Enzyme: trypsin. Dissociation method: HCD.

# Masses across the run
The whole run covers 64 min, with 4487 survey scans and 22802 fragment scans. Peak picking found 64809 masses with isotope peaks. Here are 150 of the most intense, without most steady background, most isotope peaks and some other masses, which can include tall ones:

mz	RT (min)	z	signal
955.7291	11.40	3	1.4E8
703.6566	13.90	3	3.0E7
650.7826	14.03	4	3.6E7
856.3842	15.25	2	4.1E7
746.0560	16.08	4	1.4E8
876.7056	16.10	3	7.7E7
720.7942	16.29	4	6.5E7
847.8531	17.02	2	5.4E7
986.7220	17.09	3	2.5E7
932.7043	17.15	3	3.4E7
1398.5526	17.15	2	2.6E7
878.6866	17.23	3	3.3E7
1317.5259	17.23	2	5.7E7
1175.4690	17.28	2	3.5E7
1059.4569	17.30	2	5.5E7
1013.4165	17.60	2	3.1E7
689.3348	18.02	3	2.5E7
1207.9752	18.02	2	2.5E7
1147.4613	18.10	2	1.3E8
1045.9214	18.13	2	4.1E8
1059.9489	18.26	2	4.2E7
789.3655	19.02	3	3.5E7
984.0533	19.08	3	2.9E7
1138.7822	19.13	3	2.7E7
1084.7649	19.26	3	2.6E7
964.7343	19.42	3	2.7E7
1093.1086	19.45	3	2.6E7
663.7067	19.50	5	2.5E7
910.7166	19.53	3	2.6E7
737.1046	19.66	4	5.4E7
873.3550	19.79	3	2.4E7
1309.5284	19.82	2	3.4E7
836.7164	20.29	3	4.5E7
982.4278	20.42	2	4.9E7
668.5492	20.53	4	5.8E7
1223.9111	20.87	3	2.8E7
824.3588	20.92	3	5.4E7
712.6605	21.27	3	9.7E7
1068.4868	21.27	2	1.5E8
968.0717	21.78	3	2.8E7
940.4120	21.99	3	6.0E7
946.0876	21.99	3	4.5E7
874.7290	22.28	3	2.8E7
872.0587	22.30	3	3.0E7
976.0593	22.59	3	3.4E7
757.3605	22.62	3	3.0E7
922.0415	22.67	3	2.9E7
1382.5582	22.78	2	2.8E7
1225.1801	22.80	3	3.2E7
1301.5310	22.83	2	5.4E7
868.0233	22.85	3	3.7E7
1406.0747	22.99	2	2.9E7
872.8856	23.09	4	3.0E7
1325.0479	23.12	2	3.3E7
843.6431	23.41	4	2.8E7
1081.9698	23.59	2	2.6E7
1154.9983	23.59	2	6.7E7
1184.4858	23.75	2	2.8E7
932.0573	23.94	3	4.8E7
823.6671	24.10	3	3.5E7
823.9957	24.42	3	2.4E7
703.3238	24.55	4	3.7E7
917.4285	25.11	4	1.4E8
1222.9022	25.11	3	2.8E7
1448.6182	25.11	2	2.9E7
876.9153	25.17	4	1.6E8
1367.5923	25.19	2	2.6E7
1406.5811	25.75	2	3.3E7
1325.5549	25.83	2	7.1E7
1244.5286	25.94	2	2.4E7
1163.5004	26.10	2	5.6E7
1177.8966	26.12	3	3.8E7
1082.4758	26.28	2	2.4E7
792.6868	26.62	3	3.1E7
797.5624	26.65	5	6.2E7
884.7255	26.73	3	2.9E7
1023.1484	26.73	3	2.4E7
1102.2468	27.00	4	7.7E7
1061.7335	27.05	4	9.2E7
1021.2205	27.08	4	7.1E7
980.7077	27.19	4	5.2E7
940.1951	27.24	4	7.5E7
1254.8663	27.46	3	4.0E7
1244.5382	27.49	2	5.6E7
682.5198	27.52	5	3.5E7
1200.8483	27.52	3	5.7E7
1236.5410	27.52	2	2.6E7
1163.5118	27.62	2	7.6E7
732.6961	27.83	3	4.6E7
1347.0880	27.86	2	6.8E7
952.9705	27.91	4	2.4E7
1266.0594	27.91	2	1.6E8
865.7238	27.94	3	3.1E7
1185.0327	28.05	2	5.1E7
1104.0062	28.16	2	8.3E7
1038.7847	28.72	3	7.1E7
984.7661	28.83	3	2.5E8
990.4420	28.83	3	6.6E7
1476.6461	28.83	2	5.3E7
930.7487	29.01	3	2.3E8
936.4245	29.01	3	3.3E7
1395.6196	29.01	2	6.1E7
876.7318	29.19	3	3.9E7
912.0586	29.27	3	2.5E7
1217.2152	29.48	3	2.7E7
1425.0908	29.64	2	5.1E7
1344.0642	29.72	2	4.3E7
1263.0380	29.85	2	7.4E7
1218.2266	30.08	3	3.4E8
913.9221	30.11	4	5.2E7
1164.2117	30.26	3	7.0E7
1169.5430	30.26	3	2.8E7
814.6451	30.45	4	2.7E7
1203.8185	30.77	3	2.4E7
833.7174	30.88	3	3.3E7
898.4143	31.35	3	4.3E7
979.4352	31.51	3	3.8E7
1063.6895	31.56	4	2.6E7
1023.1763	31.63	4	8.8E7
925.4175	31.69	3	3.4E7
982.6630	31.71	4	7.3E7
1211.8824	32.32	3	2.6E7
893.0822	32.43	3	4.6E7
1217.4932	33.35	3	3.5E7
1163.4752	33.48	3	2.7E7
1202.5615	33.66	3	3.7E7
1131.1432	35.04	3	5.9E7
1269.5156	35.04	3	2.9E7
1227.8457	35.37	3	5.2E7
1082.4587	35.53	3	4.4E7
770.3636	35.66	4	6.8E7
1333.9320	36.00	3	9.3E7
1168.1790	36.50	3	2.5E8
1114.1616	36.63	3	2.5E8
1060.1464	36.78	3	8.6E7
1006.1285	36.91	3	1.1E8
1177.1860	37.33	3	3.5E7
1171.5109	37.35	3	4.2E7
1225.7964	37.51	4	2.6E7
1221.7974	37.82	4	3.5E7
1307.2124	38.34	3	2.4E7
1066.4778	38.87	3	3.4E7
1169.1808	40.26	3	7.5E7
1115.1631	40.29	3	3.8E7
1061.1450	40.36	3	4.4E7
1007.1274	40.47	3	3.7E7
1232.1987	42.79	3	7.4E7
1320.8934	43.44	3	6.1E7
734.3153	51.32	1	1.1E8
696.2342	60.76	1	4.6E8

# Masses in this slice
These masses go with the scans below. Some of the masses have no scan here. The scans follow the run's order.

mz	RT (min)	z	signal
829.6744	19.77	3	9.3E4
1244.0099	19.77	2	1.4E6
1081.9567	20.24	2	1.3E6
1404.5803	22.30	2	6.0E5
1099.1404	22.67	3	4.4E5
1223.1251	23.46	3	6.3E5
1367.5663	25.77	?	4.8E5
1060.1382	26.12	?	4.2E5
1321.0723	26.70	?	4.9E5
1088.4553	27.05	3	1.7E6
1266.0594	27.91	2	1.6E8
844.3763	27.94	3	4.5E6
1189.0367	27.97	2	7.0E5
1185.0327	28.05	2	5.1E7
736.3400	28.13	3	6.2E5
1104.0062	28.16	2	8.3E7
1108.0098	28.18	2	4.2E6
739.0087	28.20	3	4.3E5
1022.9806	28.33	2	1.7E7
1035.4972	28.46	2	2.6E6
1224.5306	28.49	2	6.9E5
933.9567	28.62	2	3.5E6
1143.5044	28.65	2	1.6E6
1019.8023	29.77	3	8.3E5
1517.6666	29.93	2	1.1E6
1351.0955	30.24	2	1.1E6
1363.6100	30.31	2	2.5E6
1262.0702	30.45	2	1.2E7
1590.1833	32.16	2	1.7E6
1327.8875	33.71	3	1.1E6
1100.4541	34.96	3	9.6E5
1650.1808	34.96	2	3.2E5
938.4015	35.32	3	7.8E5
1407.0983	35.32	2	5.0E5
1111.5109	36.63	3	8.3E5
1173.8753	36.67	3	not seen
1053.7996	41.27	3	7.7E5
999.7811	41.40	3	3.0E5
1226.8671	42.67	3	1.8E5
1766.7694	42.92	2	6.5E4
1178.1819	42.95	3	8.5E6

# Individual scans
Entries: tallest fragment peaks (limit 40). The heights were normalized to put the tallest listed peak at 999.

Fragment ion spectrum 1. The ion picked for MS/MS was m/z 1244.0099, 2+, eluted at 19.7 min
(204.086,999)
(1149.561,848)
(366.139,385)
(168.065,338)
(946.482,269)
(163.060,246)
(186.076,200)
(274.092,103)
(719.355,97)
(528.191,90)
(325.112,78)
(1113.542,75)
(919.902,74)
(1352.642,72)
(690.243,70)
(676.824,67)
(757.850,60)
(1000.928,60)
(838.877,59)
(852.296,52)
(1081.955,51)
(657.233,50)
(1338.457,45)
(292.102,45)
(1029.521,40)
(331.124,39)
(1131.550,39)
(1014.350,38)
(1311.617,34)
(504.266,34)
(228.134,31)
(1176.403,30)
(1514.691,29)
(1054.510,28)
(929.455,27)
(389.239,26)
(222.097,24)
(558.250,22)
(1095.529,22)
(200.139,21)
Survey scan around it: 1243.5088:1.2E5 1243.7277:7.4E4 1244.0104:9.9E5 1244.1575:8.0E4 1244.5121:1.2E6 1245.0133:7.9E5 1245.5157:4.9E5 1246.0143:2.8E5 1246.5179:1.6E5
Proposed peptide: NISQDLEK plus an N-glycan near 1541 Da; its composition is open
Conf.: good, 90%
Next best: n/a
Identified fragments: 204.086 (HexNAc oxonium), 1149.561 (Y1), 366.139 (HexHexNAc oxonium), 168.065 (HexNAc-2H2O oxonium), 946.482 (Y0), 186.076 (HexNAc-H2O oxonium), 719.355 (y6), 528.191 (Hex2HexNAc oxonium), 919.902 (Y5++), 1352.642 (Y2), 676.824 (Y2++), 757.850 (Y3++), 838.877 (Y4++), 331.124 (internal-SQD), 504.266 (y4), 228.134 (b2), 1514.691 (Y3), 389.239 (y3), 558.250 (b5), 200.139 (a2)

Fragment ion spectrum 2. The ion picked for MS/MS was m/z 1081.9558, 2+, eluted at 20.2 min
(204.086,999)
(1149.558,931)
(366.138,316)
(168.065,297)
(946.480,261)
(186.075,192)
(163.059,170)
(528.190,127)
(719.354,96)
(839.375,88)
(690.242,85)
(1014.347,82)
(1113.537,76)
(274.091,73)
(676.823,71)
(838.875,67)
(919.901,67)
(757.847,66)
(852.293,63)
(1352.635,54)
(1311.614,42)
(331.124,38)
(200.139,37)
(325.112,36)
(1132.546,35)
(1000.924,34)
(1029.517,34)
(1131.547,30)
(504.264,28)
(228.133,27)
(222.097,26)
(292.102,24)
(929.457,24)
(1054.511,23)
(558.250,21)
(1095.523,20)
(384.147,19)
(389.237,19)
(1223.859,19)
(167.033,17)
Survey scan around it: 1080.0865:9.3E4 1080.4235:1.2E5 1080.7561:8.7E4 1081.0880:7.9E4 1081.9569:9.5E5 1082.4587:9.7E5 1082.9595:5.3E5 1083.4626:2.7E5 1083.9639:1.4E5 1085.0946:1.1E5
Proposed peptide: NISQDLEK carrying about 1216 Da of N-glycan of unsettled composition
Conf.: good, 90%
Next best: n/a
Identified fragments: 204.086 (HexNAc oxonium), 1149.558 (Y1), 366.138 (HexHexNAc oxonium), 168.065 (HexNAc-2H2O oxonium), 946.480 (Y0), 186.075 (HexNAc-H2O oxonium), 528.190 (Hex2HexNAc oxonium), 719.354 (y6), 839.375 (Y4++ M+1), 676.823 (Y2++), 838.875 (Y4++), 919.901 (Y5++), 757.847 (Y3++), 1352.635 (Y2), 331.124 (internal-SQD), 200.139 (a2), 504.264 (y4), 228.133 (b2), 558.250 (b5), 389.237 (y3)

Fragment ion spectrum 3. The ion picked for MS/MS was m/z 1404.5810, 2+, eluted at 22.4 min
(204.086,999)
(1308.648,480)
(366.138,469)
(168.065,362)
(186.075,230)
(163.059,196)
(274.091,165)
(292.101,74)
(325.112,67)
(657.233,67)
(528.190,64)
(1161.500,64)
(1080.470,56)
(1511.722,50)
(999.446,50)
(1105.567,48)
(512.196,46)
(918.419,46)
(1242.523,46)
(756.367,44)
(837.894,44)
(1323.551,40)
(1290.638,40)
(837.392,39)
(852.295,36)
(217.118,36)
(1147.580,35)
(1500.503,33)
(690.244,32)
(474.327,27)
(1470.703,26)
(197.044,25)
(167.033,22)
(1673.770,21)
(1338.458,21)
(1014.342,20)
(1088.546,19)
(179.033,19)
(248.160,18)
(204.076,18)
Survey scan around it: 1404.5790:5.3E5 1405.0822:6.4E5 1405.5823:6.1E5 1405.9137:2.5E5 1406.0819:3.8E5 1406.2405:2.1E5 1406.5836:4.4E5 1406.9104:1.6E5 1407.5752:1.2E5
Proposed peptide: ENATTDLLTK with an N-glycan of about 1703 Da, composition not settled
Conf.: good, 90%
Next best: n/a
Identified fragments: 204.086 (HexNAc oxonium), 1308.648 (Y1), 366.138 (HexHexNAc oxonium), 168.065 (HexNAc-2H2O oxonium), 186.075 (HexNAc-H2O oxonium), 528.190 (Hex2HexNAc oxonium), 1511.722 (Y2), 999.446 (Y5++), 1105.567 (Y0), 918.419 (Y4++), 756.367 (Y2++), 837.894 (Y3++ M+1), 837.392 (Y3++), 474.327 (y4), 1673.770 (Y3), 248.160 (y2)

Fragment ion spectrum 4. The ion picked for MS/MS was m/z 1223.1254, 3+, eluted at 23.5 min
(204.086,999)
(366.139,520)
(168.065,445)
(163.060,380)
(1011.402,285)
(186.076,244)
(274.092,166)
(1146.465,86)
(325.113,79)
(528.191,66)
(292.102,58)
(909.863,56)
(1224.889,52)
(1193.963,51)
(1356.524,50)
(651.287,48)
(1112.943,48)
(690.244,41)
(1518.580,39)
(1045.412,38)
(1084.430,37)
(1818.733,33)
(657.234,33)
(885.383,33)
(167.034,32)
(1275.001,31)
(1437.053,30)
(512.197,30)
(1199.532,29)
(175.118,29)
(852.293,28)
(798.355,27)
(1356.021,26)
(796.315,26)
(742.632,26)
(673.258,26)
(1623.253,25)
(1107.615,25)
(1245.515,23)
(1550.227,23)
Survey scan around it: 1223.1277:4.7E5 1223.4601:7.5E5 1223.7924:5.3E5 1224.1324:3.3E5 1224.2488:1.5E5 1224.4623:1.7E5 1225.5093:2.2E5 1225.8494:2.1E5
Proposed peptide: DPC[Carbamidomethyl]SNVTC[Carbamidomethyl]SFGSTC[Carbamidomethyl]AR plus an N-glycan near 1849 Da; its composition is open
Conf.: good, 90%
Next best: n/a
Identified fragments: 204.086 (HexNAc oxonium), 366.139 (HexHexNAc oxonium), 168.065 (HexNAc-2H2O oxonium), 1011.402 (Y1++), 186.076 (HexNAc-H2O oxonium), 1146.465 (y10), 528.191 (Hex2HexNAc oxonium), 909.863 (Y0++), 1193.963 (Y3++), 1356.524 (Y5++ M+1), 651.287 (y6), 1112.943 (Y2++), 1045.412 (y9), 1084.430 (Y1+Fuc++), 1818.733 (Y0), 885.383 (y8), 1275.001 (Y4++), 512.197 (HexHexNAcFuc oxonium), 175.118 (y1), 798.355 (y7), 1356.021 (Y5++), 796.315 (Y3+++), 673.258 (b6), 1245.515 (y11)

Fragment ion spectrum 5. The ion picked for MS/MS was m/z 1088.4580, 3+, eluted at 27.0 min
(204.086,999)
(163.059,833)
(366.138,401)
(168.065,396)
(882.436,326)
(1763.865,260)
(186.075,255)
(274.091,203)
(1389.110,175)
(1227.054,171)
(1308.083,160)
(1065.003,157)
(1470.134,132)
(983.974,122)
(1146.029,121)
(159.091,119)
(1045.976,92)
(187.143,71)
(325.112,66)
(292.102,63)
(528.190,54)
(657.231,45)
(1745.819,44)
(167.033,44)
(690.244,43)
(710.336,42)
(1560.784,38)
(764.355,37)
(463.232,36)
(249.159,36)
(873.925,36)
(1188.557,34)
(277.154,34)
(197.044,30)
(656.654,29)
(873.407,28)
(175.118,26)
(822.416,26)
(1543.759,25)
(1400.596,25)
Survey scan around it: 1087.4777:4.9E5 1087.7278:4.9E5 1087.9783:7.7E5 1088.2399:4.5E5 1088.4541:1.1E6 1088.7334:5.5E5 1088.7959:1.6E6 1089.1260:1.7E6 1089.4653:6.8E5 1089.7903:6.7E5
Proposed peptide: LYWISSGNHTINR, glycosylated (about 1703 Da of glycan, composition uncertain)
Conf.: good, 90%
Next best: n/a
Identified fragments: 204.086 (HexNAc oxonium), 366.138 (HexHexNAc oxonium), 168.065 (HexNAc-2H2O oxonium), 882.436 (Y1++), 1763.865 (Y1), 186.075 (HexNAc-H2O oxonium), 1227.054 (Y5++), 1065.003 (Y3++), 983.974 (Y2++), 1146.029 (Y4++), 159.091 (imm(W)), 528.190 (Hex2HexNAc oxonium), 710.336 (Y3+++), 1560.784 (Y0), 764.355 (Y4+++), 463.232 (b3), 249.159 (a2), 277.154 (b2), 175.118 (y1)

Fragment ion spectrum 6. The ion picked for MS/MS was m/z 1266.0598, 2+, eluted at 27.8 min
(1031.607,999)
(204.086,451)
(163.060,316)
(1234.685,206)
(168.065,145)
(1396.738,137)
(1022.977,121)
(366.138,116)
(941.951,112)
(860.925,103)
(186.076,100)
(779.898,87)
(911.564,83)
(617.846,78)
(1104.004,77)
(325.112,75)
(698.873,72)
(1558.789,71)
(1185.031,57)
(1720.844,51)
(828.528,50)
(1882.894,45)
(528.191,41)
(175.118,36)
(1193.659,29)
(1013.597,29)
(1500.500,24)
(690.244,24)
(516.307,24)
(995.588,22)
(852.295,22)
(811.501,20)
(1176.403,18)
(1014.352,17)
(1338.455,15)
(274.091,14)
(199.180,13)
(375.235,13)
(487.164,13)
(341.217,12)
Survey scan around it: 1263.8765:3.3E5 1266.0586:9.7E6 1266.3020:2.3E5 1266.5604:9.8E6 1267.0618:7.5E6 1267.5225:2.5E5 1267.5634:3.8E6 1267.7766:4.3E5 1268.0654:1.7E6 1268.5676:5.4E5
Proposed peptide: LLN[Glycan:HexNAc2Hex8]LTVR
Conf.: good, 90%
Next best: n/a
Identified fragments: 1031.607 (Y1), 204.086 (HexNAc oxonium), 1234.685 (Y2), 168.065 (HexNAc-2H2O oxonium), 1396.738 (Y3), 366.138 (HexHexNAc oxonium), 860.925 (Y5++), 186.076 (HexNAc-H2O oxonium), 779.898 (Y4++), 617.846 (Y2++), 698.873 (Y3++), 1558.789 (Y4), 1720.844 (Y5), 828.528 (Y0), 528.191 (Hex2HexNAc oxonium), 175.118 (y1), 516.307 (Y1++), 199.180 (a2), 375.235 (y3), 341.217 (b3)

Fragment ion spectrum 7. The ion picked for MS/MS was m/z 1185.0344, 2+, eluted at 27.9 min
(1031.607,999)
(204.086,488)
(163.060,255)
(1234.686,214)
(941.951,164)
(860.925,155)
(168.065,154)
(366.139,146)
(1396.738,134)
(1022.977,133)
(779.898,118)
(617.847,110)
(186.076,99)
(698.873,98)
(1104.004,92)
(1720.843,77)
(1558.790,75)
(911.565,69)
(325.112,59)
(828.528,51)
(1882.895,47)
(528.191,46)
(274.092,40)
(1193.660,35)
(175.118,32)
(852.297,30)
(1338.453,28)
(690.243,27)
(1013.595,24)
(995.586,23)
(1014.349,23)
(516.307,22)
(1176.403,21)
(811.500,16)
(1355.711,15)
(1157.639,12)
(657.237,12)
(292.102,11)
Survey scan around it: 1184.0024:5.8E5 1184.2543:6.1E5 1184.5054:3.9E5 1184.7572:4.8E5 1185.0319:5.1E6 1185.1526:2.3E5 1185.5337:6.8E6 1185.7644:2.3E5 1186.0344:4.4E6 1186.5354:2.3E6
Proposed peptide: unassigned

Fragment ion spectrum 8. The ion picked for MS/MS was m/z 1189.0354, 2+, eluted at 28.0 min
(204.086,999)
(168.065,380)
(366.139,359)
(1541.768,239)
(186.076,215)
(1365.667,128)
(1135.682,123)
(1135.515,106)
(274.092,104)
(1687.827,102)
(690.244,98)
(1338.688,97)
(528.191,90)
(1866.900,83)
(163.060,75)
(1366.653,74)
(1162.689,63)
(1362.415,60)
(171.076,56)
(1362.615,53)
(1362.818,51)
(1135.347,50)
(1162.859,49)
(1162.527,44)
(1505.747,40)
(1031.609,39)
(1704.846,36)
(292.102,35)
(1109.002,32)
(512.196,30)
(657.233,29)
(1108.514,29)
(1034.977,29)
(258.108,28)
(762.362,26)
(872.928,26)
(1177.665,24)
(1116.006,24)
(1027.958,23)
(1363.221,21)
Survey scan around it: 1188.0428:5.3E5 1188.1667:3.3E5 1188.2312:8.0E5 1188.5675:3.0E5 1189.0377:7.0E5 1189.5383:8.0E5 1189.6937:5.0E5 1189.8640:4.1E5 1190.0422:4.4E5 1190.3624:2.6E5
Proposed peptide: none found

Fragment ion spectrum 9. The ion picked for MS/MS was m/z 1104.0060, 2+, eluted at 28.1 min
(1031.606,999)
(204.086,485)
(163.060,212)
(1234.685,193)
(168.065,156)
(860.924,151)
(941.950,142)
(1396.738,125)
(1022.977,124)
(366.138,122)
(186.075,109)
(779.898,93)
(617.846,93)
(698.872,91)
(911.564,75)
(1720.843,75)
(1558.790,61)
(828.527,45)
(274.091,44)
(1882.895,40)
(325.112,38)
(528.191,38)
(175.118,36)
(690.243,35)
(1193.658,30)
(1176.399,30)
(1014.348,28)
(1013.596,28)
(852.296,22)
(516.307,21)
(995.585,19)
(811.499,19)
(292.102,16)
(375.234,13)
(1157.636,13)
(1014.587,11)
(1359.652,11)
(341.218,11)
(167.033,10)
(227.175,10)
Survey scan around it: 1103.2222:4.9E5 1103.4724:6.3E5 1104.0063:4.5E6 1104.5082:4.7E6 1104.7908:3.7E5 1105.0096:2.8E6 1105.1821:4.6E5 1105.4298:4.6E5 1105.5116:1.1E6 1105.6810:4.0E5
Proposed peptide: LLNLTVR with an N-glycan of about 1378 Da, composition not settled
Conf.: good, 90%
Next best: n/a
Identified fragments: 1031.606 (Y1), 204.086 (HexNAc oxonium), 1234.685 (Y2), 168.065 (HexNAc-2H2O oxonium), 860.924 (Y5++), 1396.738 (Y3), 366.138 (HexHexNAc oxonium), 186.075 (HexNAc-H2O oxonium), 779.898 (Y4++), 617.846 (Y2++), 698.872 (Y3++), 1720.843 (Y5), 1558.790 (Y4), 828.527 (Y0), 528.191 (Hex2HexNAc oxonium), 175.118 (y1), 516.307 (Y1++), 375.234 (y3), 341.218 (b3), 227.175 (b2)

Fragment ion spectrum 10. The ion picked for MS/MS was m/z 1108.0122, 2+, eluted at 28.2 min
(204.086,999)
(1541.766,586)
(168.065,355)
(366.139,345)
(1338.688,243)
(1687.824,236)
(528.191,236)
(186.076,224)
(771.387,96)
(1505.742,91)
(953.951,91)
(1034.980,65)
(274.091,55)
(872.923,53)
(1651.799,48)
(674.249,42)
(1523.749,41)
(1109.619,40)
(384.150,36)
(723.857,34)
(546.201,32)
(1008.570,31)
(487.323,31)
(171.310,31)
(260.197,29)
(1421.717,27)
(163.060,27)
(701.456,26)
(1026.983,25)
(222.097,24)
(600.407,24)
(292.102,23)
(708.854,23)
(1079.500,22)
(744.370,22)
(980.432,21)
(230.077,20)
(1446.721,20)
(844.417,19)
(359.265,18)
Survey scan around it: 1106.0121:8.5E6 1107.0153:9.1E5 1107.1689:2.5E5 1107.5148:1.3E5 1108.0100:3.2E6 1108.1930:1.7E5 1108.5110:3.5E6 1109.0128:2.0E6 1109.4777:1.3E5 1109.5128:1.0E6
Proposed peptide: NDTGSYTLQVIK, glycosylated (about 876 Da of glycan, composition uncertain)
Conf.: good, 90%
Next best: n/a
Identified fragments: 204.086 (HexNAc oxonium), 1541.766 (Y1), 168.065 (HexNAc-2H2O oxonium), 366.139 (HexHexNAc oxonium), 1338.688 (Y0), 1687.824 (Y1+Fuc), 528.191 (Hex2HexNAc oxonium), 186.076 (HexNAc-H2O oxonium), 771.387 (Y1++), 953.951 (Y3++), 1034.980 (Y4++), 872.923 (Y2++), 1109.619 (y10), 1008.570 (y9), 487.323 (y4), 260.197 (y2), 701.456 (y6), 600.407 (y5), 1079.500 (b10), 980.432 (b9), 230.077 (b2), 844.417 (Y1+Fuc++), 359.265 (y3)

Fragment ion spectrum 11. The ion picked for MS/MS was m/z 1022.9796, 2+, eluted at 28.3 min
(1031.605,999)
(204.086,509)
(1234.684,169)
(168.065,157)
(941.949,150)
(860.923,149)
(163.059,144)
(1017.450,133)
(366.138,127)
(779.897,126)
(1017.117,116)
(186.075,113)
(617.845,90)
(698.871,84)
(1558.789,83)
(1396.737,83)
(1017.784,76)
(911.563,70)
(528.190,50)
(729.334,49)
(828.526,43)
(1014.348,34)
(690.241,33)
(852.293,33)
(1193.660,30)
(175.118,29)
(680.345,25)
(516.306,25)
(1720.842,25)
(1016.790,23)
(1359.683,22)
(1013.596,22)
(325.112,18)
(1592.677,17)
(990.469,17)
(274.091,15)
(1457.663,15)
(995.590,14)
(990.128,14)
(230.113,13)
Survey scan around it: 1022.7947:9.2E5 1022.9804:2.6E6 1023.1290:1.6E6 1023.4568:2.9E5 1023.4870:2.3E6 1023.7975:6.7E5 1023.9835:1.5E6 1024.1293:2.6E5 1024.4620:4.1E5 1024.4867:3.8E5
Proposed peptide: unassigned

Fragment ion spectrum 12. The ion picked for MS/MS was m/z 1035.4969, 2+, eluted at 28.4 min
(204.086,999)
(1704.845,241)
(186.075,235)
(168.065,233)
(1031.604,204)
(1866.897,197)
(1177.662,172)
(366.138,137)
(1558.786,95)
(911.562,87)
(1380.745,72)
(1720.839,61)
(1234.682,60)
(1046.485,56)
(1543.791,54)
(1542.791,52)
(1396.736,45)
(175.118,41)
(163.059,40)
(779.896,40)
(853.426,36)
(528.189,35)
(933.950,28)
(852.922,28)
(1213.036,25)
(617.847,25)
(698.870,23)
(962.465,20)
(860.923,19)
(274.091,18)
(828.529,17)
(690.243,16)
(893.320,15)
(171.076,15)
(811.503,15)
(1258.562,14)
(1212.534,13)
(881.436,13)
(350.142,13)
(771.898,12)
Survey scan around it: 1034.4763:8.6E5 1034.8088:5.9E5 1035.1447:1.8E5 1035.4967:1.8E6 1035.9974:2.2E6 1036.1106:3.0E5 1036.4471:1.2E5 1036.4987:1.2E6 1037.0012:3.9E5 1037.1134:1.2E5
Proposed peptide: unidentified

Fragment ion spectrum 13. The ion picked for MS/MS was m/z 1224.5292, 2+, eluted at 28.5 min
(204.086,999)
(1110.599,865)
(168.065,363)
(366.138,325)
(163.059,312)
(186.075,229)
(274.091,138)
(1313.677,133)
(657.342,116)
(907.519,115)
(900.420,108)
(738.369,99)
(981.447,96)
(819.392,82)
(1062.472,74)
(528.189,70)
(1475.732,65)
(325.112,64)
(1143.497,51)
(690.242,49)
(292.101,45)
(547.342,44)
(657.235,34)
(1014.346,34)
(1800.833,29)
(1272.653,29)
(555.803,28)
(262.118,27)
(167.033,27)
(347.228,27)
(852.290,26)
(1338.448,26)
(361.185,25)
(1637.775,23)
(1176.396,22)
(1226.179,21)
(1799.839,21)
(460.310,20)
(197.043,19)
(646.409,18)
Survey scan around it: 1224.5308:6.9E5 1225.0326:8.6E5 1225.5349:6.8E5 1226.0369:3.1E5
Proposed peptide: FNVSLTVK plus an N-glycan near 1541 Da; its composition is open
Conf.: good, 90%
Next best: n/a
Identified fragments: 204.086 (HexNAc oxonium), 1110.599 (Y1), 168.065 (HexNAc-2H2O oxonium), 366.138 (HexHexNAc oxonium), 186.075 (HexNAc-H2O oxonium), 1313.677 (Y2), 657.342 (Y2++), 907.519 (Y0), 900.420 (Y5++), 738.369 (Y3++), 819.392 (Y4++), 528.189 (Hex2HexNAc oxonium), 1475.732 (Y3), 547.342 (y5), 1800.833 (Y5 M+1), 555.803 (Y1++), 262.118 (b2), 347.228 (y3), 361.185 (b3), 1637.775 (Y4), 1799.839 (Y5), 460.310 (y4), 646.409 (y6)

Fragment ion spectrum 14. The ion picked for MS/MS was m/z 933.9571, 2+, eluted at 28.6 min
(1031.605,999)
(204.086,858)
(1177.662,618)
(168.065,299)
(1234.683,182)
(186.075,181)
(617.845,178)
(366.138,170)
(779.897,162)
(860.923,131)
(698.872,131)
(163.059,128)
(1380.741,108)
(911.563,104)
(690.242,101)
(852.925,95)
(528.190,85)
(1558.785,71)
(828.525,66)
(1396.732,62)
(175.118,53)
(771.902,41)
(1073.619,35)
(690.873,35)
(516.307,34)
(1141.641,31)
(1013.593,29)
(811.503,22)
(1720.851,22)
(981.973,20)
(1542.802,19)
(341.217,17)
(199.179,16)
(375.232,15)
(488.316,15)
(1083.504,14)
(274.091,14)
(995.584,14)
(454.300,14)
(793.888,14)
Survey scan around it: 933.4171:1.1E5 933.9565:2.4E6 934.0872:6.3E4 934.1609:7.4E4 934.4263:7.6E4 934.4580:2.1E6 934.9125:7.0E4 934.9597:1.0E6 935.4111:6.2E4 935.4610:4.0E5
Proposed peptide: LLN[Glycan:HexNAc2Hex3Fuc1]LTVR
Conf.: good, 90%
Next best: n/a
Identified fragments: 1031.605 (Y1), 204.086 (HexNAc oxonium), 1177.662 (Y1+Fuc), 168.065 (HexNAc-2H2O oxonium), 1234.683 (Y2), 186.075 (HexNAc-H2O oxonium), 617.845 (Y2++), 366.138 (HexHexNAc oxonium), 779.897 (Y4++), 860.923 (Y5++), 698.872 (Y3++), 1380.741 (Y2+Fuc), 528.190 (Hex2HexNAc oxonium), 1558.785 (Y4), 828.525 (Y0), 1396.732 (Y3), 175.118 (y1), 690.873 (Y2+Fuc++), 516.307 (Y1++), 1720.851 (Y5), 341.217 (b3), 199.179 (a2), 375.232 (y3), 488.316 (y4), 454.300 (b4)

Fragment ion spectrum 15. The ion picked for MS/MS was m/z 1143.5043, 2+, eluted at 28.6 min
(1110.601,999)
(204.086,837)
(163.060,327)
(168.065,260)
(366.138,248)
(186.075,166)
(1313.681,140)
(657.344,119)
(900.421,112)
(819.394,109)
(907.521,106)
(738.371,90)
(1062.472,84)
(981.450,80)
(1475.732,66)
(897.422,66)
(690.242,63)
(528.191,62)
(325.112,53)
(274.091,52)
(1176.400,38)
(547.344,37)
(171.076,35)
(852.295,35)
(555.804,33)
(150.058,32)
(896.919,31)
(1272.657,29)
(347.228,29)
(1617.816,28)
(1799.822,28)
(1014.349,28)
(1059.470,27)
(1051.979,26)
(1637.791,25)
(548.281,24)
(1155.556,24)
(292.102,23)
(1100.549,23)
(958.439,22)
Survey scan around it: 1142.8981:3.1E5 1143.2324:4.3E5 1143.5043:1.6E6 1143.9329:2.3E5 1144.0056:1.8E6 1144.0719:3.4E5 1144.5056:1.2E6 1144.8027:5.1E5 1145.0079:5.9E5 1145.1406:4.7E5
Proposed peptide: FNVSLTVK, glycosylated (about 1378 Da of glycan, composition uncertain)
Conf.: good, 90%
Next best: n/a
Identified fragments: 1110.601 (Y1), 204.086 (HexNAc oxonium), 168.065 (HexNAc-2H2O oxonium), 366.138 (HexHexNAc oxonium), 186.075 (HexNAc-H2O oxonium), 1313.681 (Y2), 657.344 (Y2++), 900.421 (Y5++), 819.394 (Y4++), 907.521 (Y0), 738.371 (Y3++), 1475.732 (Y3), 528.191 (Hex2HexNAc oxonium), 547.344 (y5), 555.804 (Y1++), 347.228 (y3), 1799.822 (Y5), 1637.791 (Y4)

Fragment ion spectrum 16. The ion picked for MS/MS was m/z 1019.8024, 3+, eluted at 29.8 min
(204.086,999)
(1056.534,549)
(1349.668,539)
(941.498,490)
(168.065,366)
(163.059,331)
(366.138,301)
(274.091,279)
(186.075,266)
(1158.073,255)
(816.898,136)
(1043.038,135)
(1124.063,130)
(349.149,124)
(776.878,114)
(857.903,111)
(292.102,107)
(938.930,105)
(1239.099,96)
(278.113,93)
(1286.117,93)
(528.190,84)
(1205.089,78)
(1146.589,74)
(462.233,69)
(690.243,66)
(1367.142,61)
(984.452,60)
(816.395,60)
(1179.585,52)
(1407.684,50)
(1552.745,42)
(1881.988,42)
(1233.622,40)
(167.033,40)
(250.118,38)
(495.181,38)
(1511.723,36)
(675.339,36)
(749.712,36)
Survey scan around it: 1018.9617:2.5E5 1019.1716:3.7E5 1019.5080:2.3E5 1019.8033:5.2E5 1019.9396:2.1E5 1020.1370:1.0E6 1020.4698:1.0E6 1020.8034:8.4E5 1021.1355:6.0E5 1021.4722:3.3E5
Proposed peptide: NYAIIKPIGFNETAK carrying about 1378 Da of N-glycan of unsettled composition
Conf.: good, 90%
Next best: n/a
Identified fragments: 204.086 (HexNAc oxonium), 941.498 (Y1++), 168.065 (HexNAc-2H2O oxonium), 366.138 (HexHexNAc oxonium), 186.075 (HexNAc-H2O oxonium), 1043.038 (Y2++), 1124.063 (Y3++), 349.149 (b3), 278.113 (b2), 1286.117 (Y5++), 528.190 (Hex2HexNAc oxonium), 1205.089 (Y4++), 462.233 (b4), 1881.988 (Y1), 250.118 (a2), 749.712 (Y3+++)

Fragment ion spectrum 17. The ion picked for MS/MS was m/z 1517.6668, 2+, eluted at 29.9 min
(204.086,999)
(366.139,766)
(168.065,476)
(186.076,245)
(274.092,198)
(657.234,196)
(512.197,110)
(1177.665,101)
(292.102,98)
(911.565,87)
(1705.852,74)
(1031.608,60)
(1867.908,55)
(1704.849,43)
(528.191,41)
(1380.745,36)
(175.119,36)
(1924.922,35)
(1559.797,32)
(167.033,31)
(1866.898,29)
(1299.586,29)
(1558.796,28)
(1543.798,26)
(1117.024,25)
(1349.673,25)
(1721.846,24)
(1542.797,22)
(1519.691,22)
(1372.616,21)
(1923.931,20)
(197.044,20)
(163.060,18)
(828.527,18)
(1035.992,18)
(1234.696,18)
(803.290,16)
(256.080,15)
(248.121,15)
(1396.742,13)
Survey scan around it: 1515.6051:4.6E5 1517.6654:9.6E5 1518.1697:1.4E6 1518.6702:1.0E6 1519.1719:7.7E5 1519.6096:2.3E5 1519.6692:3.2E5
Proposed peptide: unidentified

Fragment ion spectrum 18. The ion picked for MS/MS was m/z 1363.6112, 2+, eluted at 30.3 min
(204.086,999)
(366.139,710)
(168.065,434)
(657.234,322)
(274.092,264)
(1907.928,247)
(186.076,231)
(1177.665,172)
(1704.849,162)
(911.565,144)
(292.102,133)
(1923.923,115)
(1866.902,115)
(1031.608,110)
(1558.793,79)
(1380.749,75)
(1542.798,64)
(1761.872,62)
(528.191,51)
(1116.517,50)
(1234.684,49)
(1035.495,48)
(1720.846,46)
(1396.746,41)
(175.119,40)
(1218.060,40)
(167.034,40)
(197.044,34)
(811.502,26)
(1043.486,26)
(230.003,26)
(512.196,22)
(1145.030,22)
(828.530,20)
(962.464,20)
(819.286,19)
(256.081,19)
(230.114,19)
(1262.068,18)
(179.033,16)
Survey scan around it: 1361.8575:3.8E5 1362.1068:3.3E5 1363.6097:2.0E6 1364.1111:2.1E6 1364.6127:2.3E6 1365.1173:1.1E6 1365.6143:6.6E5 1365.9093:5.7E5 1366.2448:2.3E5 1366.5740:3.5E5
Proposed peptide: unidentified

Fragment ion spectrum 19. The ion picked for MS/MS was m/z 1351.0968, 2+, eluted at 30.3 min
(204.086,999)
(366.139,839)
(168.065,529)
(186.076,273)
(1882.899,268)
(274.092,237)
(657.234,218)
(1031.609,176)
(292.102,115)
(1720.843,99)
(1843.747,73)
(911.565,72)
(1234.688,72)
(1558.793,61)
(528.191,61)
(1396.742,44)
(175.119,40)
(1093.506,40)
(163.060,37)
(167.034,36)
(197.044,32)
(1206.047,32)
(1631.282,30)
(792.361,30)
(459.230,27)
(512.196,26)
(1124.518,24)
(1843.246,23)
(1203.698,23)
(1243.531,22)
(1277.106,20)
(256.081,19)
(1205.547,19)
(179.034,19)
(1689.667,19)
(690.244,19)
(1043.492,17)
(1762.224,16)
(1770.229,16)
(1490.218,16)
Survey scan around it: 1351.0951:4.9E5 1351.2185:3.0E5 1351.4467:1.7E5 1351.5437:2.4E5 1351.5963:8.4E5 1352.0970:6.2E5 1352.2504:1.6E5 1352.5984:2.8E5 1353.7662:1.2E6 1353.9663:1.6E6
Proposed peptide: unassigned

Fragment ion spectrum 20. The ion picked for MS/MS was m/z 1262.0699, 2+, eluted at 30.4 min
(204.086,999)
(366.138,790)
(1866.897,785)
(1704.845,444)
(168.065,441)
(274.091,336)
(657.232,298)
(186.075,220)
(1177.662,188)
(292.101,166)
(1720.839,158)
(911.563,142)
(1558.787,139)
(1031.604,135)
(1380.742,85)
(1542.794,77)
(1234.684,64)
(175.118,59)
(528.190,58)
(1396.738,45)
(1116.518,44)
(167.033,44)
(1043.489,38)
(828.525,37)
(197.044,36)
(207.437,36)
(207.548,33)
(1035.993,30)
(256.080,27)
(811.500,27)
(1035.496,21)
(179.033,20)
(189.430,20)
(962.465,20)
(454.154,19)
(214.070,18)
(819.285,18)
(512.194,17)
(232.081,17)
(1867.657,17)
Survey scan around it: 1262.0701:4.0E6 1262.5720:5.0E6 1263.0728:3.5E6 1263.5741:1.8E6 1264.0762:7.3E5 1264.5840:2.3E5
Proposed peptide: no reliable match

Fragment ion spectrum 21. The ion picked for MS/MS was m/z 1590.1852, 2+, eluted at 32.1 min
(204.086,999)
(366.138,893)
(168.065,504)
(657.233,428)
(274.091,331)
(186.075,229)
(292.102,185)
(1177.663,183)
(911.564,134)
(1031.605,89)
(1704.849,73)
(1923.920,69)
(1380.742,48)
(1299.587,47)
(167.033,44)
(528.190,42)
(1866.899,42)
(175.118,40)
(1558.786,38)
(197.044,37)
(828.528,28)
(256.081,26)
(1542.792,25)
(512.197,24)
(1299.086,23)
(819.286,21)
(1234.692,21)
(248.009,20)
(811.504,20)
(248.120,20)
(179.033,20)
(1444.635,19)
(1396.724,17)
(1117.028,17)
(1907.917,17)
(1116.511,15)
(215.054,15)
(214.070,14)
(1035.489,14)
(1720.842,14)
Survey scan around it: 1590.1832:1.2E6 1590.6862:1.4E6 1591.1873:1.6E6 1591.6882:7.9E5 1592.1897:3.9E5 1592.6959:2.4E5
Proposed peptide: unassigned

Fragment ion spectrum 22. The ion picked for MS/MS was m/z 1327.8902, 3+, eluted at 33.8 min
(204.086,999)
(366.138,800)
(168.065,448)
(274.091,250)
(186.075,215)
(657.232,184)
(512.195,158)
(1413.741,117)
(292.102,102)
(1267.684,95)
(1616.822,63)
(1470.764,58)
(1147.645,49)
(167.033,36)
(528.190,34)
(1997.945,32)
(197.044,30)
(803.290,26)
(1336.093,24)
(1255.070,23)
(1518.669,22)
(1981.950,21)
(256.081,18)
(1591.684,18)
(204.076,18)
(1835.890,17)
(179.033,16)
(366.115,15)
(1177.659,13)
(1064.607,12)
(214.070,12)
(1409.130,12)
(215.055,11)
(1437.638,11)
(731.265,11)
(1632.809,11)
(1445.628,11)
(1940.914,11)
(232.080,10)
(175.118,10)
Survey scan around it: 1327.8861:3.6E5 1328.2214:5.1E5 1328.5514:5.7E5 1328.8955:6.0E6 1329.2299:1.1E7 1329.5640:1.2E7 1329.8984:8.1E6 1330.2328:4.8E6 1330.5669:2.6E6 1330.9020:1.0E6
Proposed peptide: not identified

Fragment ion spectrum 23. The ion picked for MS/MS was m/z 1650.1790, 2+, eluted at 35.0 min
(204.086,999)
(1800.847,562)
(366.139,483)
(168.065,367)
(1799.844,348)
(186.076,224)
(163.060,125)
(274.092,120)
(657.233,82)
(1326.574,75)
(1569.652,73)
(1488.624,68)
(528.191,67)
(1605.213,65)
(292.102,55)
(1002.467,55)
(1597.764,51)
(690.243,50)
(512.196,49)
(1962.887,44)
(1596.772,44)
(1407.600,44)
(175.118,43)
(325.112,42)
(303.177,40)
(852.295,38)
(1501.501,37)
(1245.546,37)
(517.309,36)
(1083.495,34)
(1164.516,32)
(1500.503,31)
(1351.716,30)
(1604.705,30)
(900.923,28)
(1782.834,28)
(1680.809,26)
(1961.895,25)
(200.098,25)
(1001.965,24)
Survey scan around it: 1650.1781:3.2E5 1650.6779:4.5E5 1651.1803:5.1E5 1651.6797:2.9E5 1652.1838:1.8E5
Proposed peptide: DMSDGFISNLTIQR plus an N-glycan near 1703 Da; its composition is open
Conf.: good, 90%
Next best: n/a
Identified fragments: 204.086 (HexNAc oxonium), 1800.847 (Y1 M+1), 366.139 (HexHexNAc oxonium), 168.065 (HexNAc-2H2O oxonium), 1799.844 (Y1), 186.076 (HexNAc-H2O oxonium), 528.191 (Hex2HexNAc oxonium), 1002.467 (Y2++ M+1), 1597.764 (Y0 M+1), 1596.772 (Y0), 175.118 (y1), 303.177 (y2), 517.309 (y4), 1001.965 (Y2++)

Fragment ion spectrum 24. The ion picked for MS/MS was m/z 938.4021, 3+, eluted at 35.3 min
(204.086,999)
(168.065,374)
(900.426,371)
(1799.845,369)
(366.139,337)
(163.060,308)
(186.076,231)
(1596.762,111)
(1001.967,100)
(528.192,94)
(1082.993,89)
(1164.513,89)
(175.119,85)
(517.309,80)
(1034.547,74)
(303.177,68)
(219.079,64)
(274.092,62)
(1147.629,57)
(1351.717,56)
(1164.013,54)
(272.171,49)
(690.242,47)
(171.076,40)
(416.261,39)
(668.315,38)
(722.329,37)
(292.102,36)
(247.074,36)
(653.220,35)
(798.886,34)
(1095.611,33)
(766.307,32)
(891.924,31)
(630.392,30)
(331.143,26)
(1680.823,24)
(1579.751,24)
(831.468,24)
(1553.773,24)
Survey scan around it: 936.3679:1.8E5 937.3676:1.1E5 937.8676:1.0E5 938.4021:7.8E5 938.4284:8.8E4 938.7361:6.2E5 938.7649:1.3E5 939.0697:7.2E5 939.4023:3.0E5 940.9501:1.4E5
Proposed peptide: DMSDGFISNLTIQR with an N-glycan of about 1216 Da, composition not settled
Conf.: good, 90%
Next best: n/a
Identified fragments: 204.086 (HexNAc oxonium), 168.065 (HexNAc-2H2O oxonium), 900.426 (Y1++), 1799.845 (Y1), 366.139 (HexHexNAc oxonium), 186.076 (HexNAc-H2O oxonium), 1596.762 (Y0), 1001.967 (Y2++), 528.192 (Hex2HexNAc oxonium), 1082.993 (Y3++), 1164.513 (Y4++ M+1), 175.119 (y1), 517.309 (y4), 303.177 (y2), 219.079 (a2), 1164.013 (Y4++), 416.261 (y3), 668.315 (Y2+++), 722.329 (Y3+++), 247.074 (b2), 653.220 (b6), 798.886 (Y0++), 766.307 (b7), 630.392 (y5), 831.468 (y7)

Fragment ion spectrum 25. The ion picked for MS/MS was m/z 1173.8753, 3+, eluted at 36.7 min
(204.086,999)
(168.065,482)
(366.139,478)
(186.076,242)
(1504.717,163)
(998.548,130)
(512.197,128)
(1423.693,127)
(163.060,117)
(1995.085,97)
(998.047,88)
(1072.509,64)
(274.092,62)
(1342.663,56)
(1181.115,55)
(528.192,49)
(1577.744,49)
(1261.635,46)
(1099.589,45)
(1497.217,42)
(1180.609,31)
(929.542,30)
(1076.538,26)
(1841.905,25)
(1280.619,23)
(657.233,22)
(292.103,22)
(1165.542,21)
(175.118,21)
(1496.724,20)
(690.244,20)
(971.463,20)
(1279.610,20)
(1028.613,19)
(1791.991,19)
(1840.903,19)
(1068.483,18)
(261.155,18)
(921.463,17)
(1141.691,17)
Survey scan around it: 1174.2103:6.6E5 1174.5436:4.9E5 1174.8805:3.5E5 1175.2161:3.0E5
Proposed peptide: INNTHALVSLLQNLNK with an N-glycan of about 1728 Da, composition not settled
Conf.: good, 90%
Next best: n/a
Identified fragments: 204.086 (HexNAc oxonium), 168.065 (HexNAc-2H2O oxonium), 366.139 (HexHexNAc oxonium), 186.076 (HexNAc-H2O oxonium), 998.548 (Y1++ M+1), 512.197 (HexHexNAcFuc oxonium), 1995.085 (Y1), 998.047 (Y1++), 1342.663 (Y5++), 1181.115 (Y3++ M+1), 528.192 (Hex2HexNAc oxonium), 1261.635 (Y4++), 1099.589 (Y2++), 1180.609 (Y3++), 929.542 (y8), 1028.613 (y9), 1791.991 (Y0), 261.155 (y2), 1141.691 (y10)

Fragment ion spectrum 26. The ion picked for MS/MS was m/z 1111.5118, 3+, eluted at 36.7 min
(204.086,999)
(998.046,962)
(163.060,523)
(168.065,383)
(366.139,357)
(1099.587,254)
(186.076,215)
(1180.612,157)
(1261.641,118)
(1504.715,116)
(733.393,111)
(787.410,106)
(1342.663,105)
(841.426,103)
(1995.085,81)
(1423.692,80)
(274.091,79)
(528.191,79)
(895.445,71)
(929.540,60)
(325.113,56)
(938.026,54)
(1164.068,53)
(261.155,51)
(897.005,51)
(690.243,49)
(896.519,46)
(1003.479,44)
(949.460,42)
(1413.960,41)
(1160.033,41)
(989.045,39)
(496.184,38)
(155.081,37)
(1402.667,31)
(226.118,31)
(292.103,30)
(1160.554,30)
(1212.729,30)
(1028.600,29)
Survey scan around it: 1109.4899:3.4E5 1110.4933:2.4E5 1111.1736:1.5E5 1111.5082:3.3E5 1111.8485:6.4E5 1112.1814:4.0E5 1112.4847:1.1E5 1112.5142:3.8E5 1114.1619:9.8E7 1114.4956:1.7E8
Proposed peptide: INNTHALVSLLQNLNK with an N-glycan of about 1541 Da, composition not settled
Conf.: good, 90%
Next best: n/a
Identified fragments: 204.086 (HexNAc oxonium), 998.046 (Y1++), 168.065 (HexNAc-2H2O oxonium), 366.139 (HexHexNAc oxonium), 1099.587 (Y2++), 186.076 (HexNAc-H2O oxonium), 1180.612 (Y3++), 1261.641 (Y4++), 733.393 (Y2+++), 787.410 (Y3+++), 1342.663 (Y5++), 841.426 (Y4+++), 1995.085 (Y1), 528.191 (Hex2HexNAc oxonium), 895.445 (Y5+++), 929.540 (y8), 261.155 (y2), 896.519 (Y0++), 1212.729 (y11), 1028.600 (y9)

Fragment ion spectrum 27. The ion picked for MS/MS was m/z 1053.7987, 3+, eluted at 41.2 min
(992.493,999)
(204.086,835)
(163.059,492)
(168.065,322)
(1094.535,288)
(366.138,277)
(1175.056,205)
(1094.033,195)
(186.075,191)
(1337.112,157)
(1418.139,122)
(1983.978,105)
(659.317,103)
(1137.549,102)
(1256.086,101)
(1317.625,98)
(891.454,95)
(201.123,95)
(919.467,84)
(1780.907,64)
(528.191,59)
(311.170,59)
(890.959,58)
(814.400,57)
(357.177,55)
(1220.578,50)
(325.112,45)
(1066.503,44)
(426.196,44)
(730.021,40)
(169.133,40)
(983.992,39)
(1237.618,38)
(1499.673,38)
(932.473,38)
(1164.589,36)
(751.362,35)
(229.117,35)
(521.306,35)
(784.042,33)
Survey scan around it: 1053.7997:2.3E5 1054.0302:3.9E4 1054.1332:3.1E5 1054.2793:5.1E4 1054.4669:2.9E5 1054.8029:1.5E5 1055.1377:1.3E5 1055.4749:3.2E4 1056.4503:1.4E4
Proposed peptide: DLQSLEDILHQVEN[Glycan:HexNAc2Hex6]K
Conf.: good, 90%
Next best: n/a
Identified fragments: 992.493 (Y1++), 204.086 (HexNAc oxonium), 168.065 (HexNAc-2H2O oxonium), 1094.535 (Y2++ M+1), 366.138 (HexHexNAc oxonium), 1175.056 (Y3++), 1094.033 (Y2++), 186.075 (HexNAc-H2O oxonium), 1337.112 (Y5++), 1983.978 (Y1), 1256.086 (Y4++), 891.454 (Y0++ M+1), 201.123 (a2), 1780.907 (Y0), 528.191 (Hex2HexNAc oxonium), 890.959 (Y0++), 357.177 (b3), 426.196 (b4-H2O), 1164.589 (b10), 229.117 (b2)

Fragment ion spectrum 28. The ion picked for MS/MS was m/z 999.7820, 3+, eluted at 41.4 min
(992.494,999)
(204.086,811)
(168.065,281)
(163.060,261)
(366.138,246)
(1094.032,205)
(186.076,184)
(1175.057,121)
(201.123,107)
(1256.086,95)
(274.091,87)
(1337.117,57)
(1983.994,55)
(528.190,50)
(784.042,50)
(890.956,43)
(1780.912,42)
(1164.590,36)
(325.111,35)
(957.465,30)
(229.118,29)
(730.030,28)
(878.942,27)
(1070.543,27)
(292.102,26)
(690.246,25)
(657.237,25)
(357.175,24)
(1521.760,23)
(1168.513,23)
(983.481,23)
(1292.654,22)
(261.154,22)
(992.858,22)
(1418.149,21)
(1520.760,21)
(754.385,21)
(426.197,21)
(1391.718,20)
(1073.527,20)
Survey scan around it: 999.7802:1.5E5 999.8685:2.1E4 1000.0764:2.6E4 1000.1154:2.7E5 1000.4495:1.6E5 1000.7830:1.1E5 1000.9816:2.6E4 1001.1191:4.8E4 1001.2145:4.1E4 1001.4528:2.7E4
Proposed peptide: DLQSLEDILHQVENK carrying about 1216 Da of N-glycan of unsettled composition
Conf.: good, 90%
Next best: n/a
Identified fragments: 992.494 (Y1++), 204.086 (HexNAc oxonium), 168.065 (HexNAc-2H2O oxonium), 366.138 (HexHexNAc oxonium), 1094.032 (Y2++), 186.076 (HexNAc-H2O oxonium), 1175.057 (Y3++), 201.123 (a2), 1256.086 (Y4++), 1337.117 (Y5++), 1983.994 (Y1), 528.190 (Hex2HexNAc oxonium), 890.956 (Y0++), 1780.912 (Y0), 1164.590 (b10), 229.118 (b2), 357.175 (b3), 1521.760 (b13 M+1), 1292.654 (b11), 261.154 (y2), 1520.760 (b13), 754.385 (y6), 426.197 (b4-H2O), 1391.718 (b12)

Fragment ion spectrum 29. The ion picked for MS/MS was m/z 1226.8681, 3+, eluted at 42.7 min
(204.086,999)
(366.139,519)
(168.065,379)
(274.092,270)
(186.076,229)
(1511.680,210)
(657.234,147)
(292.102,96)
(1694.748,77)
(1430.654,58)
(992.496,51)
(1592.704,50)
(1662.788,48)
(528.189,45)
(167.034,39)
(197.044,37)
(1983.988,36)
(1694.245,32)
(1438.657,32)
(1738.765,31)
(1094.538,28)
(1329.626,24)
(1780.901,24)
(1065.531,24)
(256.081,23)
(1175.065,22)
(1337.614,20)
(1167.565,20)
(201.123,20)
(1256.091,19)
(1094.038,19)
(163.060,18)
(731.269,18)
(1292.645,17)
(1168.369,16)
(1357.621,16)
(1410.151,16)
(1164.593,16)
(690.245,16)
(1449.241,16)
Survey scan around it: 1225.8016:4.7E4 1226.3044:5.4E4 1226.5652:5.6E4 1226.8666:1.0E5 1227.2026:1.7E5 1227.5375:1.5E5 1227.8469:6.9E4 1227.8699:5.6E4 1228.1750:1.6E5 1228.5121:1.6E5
Proposed peptide: not identified

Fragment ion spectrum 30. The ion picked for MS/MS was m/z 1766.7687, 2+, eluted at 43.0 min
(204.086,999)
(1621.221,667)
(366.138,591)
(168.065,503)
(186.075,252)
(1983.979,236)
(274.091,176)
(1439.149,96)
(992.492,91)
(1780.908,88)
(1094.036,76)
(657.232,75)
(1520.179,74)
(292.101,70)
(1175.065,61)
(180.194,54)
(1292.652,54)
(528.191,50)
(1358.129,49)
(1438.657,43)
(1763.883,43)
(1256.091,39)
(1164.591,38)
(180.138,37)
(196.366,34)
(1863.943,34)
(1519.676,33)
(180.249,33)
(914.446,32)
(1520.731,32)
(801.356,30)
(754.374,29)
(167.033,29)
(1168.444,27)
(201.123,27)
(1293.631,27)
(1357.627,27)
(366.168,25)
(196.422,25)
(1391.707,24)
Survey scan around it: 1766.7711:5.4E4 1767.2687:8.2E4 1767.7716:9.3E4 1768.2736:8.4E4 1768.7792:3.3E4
Proposed peptide: DLQSLEDILHQVENK, glycosylated (about 1752 Da of glycan, composition uncertain)
Conf.: good, 90%
Next best: n/a
Identified fragments: 204.086 (HexNAc oxonium), 366.138 (HexHexNAc oxonium), 168.065 (HexNAc-2H2O oxonium), 186.075 (HexNAc-H2O oxonium), 1983.979 (Y1), 274.091 (NeuAc-H2O oxonium), 992.492 (Y1++), 1780.908 (Y0), 1094.036 (Y2++), 657.232 (HexHexNAcNeuAc oxonium), 292.101 (NeuAc oxonium), 1175.065 (Y3++), 1292.652 (b11), 528.191 (Hex2HexNAc oxonium), 1256.091 (Y4++), 1164.591 (b10), 914.446 (b8), 1520.731 (b13), 801.356 (b7), 754.374 (y6), 201.123 (a2), 1391.707 (b12)

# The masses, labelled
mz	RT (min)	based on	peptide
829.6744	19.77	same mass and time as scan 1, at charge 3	NISQDLEK carrying about 1541 Da of N-glycan of unsettled composition
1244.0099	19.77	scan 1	NISQDLEK, glycosylated (about 1541 Da of glycan, composition uncertain)
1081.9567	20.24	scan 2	NISQDLEK carrying about 1216 Da of N-glycan of unsettled composition
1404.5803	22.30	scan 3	ENATTDLLTK with an N-glycan of about 1703 Da, composition not settled
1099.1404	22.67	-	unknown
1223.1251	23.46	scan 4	DPC[Carbamidomethyl]SNVTC[Carbamidomethyl]SFGSTC[Carbamidomethyl]AR plus an N-glycan near 1849 Da; its composition is open
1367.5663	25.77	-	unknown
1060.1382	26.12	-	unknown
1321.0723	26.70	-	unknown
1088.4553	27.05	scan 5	LYWISSGNHTINR, glycosylated (about 1703 Da of glycan, composition uncertain)
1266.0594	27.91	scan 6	LLN[Glycan:HexNAc2Hex8]LTVR
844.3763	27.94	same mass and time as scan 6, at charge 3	LLN[Glycan:HexNAc2Hex8]LTVR
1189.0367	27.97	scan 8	unknown
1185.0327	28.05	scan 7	unknown
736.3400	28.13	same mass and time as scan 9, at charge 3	LLNLTVR with an N-glycan of about 1378 Da, composition not settled
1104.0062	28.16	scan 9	LLNLTVR, glycosylated (about 1378 Da of glycan, composition uncertain)
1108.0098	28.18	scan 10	NDTGSYTLQVIK plus an N-glycan near 876 Da; its composition is open
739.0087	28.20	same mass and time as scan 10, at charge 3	NDTGSYTLQVIK plus an N-glycan near 876 Da; its composition is open
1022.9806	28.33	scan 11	unknown
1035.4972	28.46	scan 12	unknown
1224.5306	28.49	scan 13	FNVSLTVK, glycosylated (about 1541 Da of glycan, composition uncertain)
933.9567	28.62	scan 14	LLN[Glycan:HexNAc2Hex3Fuc1]LTVR
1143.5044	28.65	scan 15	FNVSLTVK plus an N-glycan near 1378 Da; its composition is open
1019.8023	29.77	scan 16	NYAIIKPIGFNETAK, glycosylated (about 1378 Da of glycan, composition uncertain)
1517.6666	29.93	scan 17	unknown
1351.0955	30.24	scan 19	unknown
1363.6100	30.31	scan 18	unknown
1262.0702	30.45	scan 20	unknown
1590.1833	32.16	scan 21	unknown
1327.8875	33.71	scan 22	unknown
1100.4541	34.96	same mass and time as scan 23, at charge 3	DMSDGFISNLTIQR with an N-glycan of about 1703 Da, composition not settled
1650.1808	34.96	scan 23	DMSDGFISNLTIQR, glycosylated (about 1703 Da of glycan, composition uncertain)
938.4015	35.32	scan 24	DMSDGFISNLTIQR, glycosylated (about 1216 Da of glycan, composition uncertain)
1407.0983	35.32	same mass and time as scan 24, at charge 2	DMSDGFISNLTIQR plus an N-glycan near 1216 Da; its composition is open
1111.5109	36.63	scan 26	INNTHALVSLLQNLNK carrying about 1541 Da of N-glycan of unsettled composition
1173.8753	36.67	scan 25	INNTHALVSLLQNLNK carrying about 1728 Da of N-glycan of unsettled composition
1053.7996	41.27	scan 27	DLQSLEDILHQVEN[Glycan:HexNAc2Hex6]K
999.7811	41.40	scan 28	DLQSLEDILHQVENK with an N-glycan of about 1216 Da, composition not settled
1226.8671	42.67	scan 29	unknown
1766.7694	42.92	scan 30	DLQSLEDILHQVENK with an N-glycan of about 1752 Da, composition not settled
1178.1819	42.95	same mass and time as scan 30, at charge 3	DLQSLEDILHQVENK carrying about 1752 Da of N-glycan of unsettled composition